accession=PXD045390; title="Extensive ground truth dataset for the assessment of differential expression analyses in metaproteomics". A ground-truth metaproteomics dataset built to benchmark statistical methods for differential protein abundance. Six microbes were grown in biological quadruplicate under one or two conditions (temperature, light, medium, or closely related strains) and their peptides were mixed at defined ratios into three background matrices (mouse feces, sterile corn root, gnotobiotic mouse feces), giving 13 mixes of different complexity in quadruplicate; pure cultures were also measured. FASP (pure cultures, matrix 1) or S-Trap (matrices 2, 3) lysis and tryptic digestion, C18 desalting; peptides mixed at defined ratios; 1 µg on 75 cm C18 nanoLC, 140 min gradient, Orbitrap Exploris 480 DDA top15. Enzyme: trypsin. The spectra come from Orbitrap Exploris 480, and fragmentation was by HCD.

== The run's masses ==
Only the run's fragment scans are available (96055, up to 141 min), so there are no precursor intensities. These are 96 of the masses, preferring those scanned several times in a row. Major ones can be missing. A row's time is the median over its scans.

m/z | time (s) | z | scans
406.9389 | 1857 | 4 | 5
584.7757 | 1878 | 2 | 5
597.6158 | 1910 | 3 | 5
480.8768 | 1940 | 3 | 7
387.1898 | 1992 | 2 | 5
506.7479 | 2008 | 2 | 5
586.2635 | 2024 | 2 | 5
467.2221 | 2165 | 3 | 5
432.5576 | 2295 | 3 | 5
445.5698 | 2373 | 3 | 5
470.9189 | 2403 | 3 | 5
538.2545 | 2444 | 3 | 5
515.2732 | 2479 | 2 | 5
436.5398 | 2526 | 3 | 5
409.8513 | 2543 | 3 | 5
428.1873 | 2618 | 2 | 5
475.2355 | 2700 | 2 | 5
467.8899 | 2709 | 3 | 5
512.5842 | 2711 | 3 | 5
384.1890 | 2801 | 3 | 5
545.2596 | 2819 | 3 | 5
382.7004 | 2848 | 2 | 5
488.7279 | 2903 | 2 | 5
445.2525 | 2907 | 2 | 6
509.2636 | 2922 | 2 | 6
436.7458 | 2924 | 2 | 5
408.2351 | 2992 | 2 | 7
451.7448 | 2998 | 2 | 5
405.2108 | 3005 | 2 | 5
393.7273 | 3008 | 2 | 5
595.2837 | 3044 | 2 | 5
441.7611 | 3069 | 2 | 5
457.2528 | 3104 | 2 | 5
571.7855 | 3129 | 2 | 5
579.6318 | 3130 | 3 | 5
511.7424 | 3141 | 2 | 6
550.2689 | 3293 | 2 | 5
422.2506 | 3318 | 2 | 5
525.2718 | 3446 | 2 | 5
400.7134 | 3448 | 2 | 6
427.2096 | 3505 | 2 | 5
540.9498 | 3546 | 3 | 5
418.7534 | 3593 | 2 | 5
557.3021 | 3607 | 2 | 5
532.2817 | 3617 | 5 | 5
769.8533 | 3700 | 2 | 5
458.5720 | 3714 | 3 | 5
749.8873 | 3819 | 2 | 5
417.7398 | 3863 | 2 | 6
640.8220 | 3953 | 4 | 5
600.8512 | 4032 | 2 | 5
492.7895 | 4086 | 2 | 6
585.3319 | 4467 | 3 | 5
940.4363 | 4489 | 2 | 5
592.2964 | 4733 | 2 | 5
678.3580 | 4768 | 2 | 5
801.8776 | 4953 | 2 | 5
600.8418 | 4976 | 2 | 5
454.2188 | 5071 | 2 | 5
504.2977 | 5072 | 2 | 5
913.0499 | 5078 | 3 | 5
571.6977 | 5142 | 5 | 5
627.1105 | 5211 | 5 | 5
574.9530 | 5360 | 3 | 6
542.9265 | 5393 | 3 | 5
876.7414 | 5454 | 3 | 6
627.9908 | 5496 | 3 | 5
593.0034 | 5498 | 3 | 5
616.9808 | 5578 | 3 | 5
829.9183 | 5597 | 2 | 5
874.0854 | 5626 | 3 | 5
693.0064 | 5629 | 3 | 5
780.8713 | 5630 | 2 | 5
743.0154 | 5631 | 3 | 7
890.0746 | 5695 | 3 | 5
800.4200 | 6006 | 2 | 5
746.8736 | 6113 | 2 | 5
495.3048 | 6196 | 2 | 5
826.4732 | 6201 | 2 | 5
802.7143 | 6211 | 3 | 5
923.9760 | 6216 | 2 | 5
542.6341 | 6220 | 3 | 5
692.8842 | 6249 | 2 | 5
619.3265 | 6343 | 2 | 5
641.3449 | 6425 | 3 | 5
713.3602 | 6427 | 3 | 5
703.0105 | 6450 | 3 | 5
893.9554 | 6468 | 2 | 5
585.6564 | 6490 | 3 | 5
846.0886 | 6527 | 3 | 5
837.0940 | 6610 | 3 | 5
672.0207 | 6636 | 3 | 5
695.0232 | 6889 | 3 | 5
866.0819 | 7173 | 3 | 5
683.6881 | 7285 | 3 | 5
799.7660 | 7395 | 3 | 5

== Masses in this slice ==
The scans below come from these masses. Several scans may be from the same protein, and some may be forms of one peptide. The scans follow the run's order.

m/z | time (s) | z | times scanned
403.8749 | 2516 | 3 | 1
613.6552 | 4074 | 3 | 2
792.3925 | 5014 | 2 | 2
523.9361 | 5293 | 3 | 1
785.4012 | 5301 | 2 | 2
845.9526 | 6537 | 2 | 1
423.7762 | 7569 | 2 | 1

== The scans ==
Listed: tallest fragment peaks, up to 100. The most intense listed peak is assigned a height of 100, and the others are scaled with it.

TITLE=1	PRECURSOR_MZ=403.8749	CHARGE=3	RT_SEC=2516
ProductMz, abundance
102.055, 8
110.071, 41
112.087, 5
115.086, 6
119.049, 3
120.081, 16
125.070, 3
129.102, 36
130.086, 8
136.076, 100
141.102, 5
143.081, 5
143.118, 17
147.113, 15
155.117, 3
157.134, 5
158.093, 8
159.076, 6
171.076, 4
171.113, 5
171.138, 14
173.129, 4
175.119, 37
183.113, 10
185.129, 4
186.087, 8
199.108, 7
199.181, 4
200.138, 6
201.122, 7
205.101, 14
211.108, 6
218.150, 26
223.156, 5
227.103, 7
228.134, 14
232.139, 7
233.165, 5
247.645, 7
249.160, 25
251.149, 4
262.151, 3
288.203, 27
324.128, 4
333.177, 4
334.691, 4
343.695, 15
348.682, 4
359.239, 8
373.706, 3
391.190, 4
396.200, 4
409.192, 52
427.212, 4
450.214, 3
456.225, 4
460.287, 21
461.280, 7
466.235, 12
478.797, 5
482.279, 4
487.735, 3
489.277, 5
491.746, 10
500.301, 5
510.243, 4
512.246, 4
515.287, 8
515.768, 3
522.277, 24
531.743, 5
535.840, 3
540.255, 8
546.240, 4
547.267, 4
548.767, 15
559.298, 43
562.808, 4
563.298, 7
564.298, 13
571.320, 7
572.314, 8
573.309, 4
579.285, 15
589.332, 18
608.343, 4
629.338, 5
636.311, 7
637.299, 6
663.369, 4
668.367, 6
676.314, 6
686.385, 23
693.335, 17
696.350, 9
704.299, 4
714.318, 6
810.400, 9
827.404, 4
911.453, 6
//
What each peak is: y1 +R (175.119), y4 +PTW (559.298), y5++ +H (348.682), y6 +N (810.400), y7 +T (911.453), y7++ (456.225), y8++ +A (491.746), y9++ +N (548.767), b2 +IN (228.134), y1-NH3 (158.093), y9-NH3++ (540.255), b2-NH3 (211.108), a2 (200.138), imm. H (110.071), imm. R-NH3 (112.087)
Call: INATNHPTWR (prob. 99%)
Likely interfering peptide: RHDIPETLAR/3 at m/z 403.22, with y3 (359.239), b3 (409.192), y4 (460.287), b4 (522.277), y5 (589.332), y6 (686.385)

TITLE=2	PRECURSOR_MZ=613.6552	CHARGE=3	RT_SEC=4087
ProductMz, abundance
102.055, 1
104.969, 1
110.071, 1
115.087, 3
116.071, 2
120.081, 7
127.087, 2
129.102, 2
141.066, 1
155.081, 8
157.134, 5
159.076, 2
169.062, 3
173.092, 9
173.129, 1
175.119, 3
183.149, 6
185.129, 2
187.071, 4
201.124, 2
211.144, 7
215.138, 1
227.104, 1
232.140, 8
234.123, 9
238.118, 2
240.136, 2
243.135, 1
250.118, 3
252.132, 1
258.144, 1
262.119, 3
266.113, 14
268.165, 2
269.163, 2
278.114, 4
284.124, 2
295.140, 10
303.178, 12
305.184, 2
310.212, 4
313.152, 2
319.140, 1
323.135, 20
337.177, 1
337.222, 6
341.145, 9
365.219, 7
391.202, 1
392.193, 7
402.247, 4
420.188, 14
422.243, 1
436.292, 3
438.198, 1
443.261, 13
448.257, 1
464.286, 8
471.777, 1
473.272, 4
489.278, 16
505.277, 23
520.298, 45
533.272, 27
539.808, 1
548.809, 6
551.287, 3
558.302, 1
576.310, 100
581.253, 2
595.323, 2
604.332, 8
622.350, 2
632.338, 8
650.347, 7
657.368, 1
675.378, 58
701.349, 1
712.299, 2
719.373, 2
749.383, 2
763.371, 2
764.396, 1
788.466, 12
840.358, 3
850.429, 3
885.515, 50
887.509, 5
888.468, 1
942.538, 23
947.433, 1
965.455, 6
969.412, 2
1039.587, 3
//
What each peak is: none
Call: not identified
Seems to contain ions of: EGPGPLVSSVAGR/2 at m/z 613.33, with y1 (175.119), b2 (187.071), y2 (232.140), b3 (284.124), y3 (303.178), b4 (341.145), y4 (402.247), b5 (438.198), y5 (489.278), y6 (576.310), b7 (650.347), y7 (675.378), y8 (788.466), y9 (885.515), y10 (942.538), y11 (1039.587)

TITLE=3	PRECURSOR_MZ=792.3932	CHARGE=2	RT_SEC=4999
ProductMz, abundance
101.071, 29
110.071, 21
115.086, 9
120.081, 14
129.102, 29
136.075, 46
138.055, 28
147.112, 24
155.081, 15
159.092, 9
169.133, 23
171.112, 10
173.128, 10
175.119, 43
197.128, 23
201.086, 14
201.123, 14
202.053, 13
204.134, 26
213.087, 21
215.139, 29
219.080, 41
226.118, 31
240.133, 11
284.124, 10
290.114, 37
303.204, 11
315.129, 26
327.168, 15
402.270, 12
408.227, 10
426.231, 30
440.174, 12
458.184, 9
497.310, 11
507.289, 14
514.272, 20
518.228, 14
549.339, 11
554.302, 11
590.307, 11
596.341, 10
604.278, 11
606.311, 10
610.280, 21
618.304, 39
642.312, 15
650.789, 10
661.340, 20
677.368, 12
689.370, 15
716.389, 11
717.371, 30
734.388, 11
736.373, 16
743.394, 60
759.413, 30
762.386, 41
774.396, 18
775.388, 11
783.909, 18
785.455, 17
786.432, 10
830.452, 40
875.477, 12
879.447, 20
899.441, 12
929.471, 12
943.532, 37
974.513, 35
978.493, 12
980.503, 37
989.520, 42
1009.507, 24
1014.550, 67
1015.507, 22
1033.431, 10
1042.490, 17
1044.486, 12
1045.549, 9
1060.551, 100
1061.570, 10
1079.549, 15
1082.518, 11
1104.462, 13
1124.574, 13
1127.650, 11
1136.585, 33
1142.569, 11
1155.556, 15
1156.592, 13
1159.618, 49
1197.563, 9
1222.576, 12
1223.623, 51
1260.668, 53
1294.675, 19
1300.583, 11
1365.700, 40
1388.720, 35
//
What each peak is: y1 +R (175.119), y6 (716.389), y7 +Y (879.447), y8 +T (980.503), y10 +GV (1136.585), y11 +S (1223.623), y12 +A (1294.675), y13 +A (1365.700), b2 +AM[Oxidation] (219.080), b3 +A (290.114), b7 (604.278), y9-H2O (1061.570), b2-CH4SO (155.081), b3-CH4SO (226.118), imm. Y (136.075)
Call: AM[Oxidation]AASGVTYAEIIDR (prob. 99%)

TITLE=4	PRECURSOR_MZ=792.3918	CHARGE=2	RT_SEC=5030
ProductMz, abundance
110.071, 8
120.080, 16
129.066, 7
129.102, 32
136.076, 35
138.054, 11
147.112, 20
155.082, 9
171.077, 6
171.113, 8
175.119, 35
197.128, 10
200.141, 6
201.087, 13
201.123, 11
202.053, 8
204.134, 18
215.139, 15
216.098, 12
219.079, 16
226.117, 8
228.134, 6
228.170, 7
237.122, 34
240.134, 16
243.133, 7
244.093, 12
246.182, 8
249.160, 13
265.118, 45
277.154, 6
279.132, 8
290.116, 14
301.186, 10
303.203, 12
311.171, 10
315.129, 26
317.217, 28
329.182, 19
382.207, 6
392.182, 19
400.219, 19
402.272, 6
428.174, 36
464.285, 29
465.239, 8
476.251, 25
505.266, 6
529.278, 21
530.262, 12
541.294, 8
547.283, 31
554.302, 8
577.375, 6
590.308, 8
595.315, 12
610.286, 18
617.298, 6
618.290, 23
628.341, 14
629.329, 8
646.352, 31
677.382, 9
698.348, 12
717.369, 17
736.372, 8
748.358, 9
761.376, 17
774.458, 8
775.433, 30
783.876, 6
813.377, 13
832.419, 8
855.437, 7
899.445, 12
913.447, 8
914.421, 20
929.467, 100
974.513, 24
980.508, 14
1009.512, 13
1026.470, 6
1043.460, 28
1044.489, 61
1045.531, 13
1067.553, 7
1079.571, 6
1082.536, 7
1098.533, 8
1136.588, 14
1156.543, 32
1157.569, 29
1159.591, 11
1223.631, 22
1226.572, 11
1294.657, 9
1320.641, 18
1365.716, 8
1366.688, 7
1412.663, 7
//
The same precursor as scan 3. Recurring here: scan 3's b2, b3, y1, y8, y10, y11 and y13.
What each peak is: y1 +R (175.119), y8 (980.508), y9 +V (1079.571), y10 +G (1136.588), y11 +S (1223.631), y13 +AA (1365.716), b2 +AM[Oxidation] (219.079), b3 +A (290.116), b13 (1294.657), y5-NH3 (628.341), y14-NH3++ (748.358), b2-CH4SO (155.082), b3-CH4SO (226.117), precursor-NH3++ (783.876), imm. Y (136.076)
Call: AM[Oxidation]AASGVTYAEIIDR (prob. 90%)

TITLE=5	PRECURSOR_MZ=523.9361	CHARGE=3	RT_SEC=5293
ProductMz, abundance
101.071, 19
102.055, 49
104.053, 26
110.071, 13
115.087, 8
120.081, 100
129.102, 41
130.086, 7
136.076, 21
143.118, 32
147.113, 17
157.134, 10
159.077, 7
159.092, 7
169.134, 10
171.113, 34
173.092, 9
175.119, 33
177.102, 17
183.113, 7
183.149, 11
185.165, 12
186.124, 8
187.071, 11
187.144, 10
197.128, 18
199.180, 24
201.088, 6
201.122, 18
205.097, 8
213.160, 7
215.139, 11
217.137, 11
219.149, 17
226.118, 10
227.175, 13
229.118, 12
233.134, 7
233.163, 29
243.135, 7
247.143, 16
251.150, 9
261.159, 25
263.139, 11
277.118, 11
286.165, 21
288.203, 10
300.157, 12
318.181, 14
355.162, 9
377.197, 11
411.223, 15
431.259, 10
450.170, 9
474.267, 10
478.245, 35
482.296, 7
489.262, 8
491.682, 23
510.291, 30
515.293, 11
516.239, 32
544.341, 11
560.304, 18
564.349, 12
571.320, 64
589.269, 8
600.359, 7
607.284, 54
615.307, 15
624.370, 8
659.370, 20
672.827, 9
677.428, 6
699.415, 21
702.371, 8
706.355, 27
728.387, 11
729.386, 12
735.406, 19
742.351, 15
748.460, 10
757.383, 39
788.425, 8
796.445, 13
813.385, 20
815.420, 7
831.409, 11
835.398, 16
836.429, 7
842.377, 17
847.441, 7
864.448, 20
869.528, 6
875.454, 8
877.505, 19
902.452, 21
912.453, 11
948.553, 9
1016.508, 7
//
What each peak is: y1 +R (175.119), y3 +AM (377.197), y4 +T (478.245), y5 +E (607.284), y6 +V (706.355), y7 +E (835.398), b2 +VP (197.128), b5 +AEL (510.291), b7 +PQ (735.406), b8 +E (864.448), a2 (169.134), a5 (482.296), imm. Q (101.071), imm. E (102.055), imm. M (104.053)
Call: VPAELPQEVETAMR (prob. 99%)

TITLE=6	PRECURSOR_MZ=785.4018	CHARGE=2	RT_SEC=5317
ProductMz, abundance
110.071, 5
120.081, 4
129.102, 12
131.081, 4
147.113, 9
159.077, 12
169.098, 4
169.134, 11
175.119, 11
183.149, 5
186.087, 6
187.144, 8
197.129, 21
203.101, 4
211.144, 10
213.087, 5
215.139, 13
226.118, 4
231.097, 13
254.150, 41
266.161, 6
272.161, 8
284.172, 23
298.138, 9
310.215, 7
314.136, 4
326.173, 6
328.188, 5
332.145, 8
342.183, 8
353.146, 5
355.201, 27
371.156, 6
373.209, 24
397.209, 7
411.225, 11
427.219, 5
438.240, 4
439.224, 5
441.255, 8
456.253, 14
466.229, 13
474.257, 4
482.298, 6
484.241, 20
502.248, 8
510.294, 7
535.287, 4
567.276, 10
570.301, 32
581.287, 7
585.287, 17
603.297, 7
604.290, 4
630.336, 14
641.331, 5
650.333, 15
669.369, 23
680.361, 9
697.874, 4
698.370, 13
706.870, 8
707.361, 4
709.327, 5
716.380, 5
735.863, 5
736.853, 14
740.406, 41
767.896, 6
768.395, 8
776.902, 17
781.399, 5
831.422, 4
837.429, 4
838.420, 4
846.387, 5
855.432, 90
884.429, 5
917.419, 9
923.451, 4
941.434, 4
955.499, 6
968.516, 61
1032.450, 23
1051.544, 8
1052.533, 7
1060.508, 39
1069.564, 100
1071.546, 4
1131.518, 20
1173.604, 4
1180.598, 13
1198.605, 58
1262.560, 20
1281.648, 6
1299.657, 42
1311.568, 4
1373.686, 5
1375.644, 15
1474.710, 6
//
Same neutral mass as scan 5, in a different charge state and at about the same time. Recurring here: that scan's b2, b5 and y1.
What each peak is: y1 +R (175.119), y9 (1060.508), y10 +L (1173.604), y12 +AE (1373.686), y13++ +P (735.863), b2 +VP (197.129), b4 +AE (397.209), b5 +L (510.294), a2 (169.134), a5 (482.298), precursor-NH3++ (776.902)
Call: VPAELPQEVETAMR (prob. 90%)
Likely interfering peptide: VPLMVDANQQWDR/2 at m/z 786.38, with b3 (310.215), b4 (441.255), y6 (846.387), y7 (917.419), y8 (1032.450), y9 (1131.518), y10 (1262.560), y11 (1375.644)

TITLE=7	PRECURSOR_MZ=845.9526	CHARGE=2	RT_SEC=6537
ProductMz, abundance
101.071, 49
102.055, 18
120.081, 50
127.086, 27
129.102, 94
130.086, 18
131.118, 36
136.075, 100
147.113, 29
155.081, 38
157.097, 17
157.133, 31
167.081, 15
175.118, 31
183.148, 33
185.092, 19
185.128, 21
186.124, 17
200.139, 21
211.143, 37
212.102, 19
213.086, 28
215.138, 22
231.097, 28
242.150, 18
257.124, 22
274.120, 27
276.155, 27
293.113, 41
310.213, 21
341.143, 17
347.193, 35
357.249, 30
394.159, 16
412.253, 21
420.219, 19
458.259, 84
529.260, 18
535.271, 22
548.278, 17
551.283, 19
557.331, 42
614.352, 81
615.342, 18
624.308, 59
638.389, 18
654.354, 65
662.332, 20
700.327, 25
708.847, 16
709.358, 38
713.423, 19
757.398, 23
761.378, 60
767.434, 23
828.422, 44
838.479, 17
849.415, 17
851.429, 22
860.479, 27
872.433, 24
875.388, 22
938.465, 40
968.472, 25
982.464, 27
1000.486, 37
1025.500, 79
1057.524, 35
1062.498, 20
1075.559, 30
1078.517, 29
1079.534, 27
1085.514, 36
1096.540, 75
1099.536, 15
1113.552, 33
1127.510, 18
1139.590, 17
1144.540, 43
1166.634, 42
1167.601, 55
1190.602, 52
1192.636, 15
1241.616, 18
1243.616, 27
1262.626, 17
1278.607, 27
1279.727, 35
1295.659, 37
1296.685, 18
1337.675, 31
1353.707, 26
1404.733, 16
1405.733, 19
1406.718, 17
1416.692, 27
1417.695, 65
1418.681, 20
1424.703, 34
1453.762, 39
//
What each peak is: none
Call: no confident match
Seems to contain ions of: NPGPPFTTSTLQQAASSNLGFSASR/3 at m/z 846.09, with y1 (175.118), b2 (212.102), y4 (420.219), y6 (624.308), y9 (938.465), y10 (1025.500), y11 (1096.540), b11 (1113.552), b12 (1241.616)

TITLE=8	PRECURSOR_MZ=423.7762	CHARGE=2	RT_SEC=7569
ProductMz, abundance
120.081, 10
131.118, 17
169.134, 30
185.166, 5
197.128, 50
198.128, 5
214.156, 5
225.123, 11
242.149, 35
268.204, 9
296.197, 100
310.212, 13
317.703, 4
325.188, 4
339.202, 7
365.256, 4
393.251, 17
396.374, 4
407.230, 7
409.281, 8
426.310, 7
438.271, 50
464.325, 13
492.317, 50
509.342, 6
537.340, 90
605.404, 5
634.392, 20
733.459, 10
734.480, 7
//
What each peak is: y3 +FVK (393.251), y4 +V (492.317), y5 +L (605.404), b2 +QL (242.149), b2-NH3 (225.123), a2 (214.156), imm. F (120.081)
Call: QLLVFVK (prob. 90%)

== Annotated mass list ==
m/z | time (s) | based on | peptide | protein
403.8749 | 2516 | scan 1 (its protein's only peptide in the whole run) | INATNHPTWR | Acetyltransferase (Q1MMZ2) (rests on one peptide)
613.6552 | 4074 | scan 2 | unknown | -
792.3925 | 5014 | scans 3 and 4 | AM[Oxidation]AASGVTYAEIIDR | ddlA
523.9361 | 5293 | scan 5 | VPAELPQEVETAMR | ddlA
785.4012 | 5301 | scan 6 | VPAELPQEVETAMR | ddlA
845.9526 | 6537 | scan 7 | unknown | -
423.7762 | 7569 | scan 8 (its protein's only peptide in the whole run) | QLLVFVK | ubiquitinyl hydrolase 1 (A0A2K3DKA3) (rests on one peptide)

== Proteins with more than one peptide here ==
- Scans 3, 4, 5 and 6: 2 peptides of D-alanine--D-alanine ligase (ddlA, Q1MFI3, Rhizobium johnstonii). These scans cover residues 270-283 and 331-345 of its 358 residues.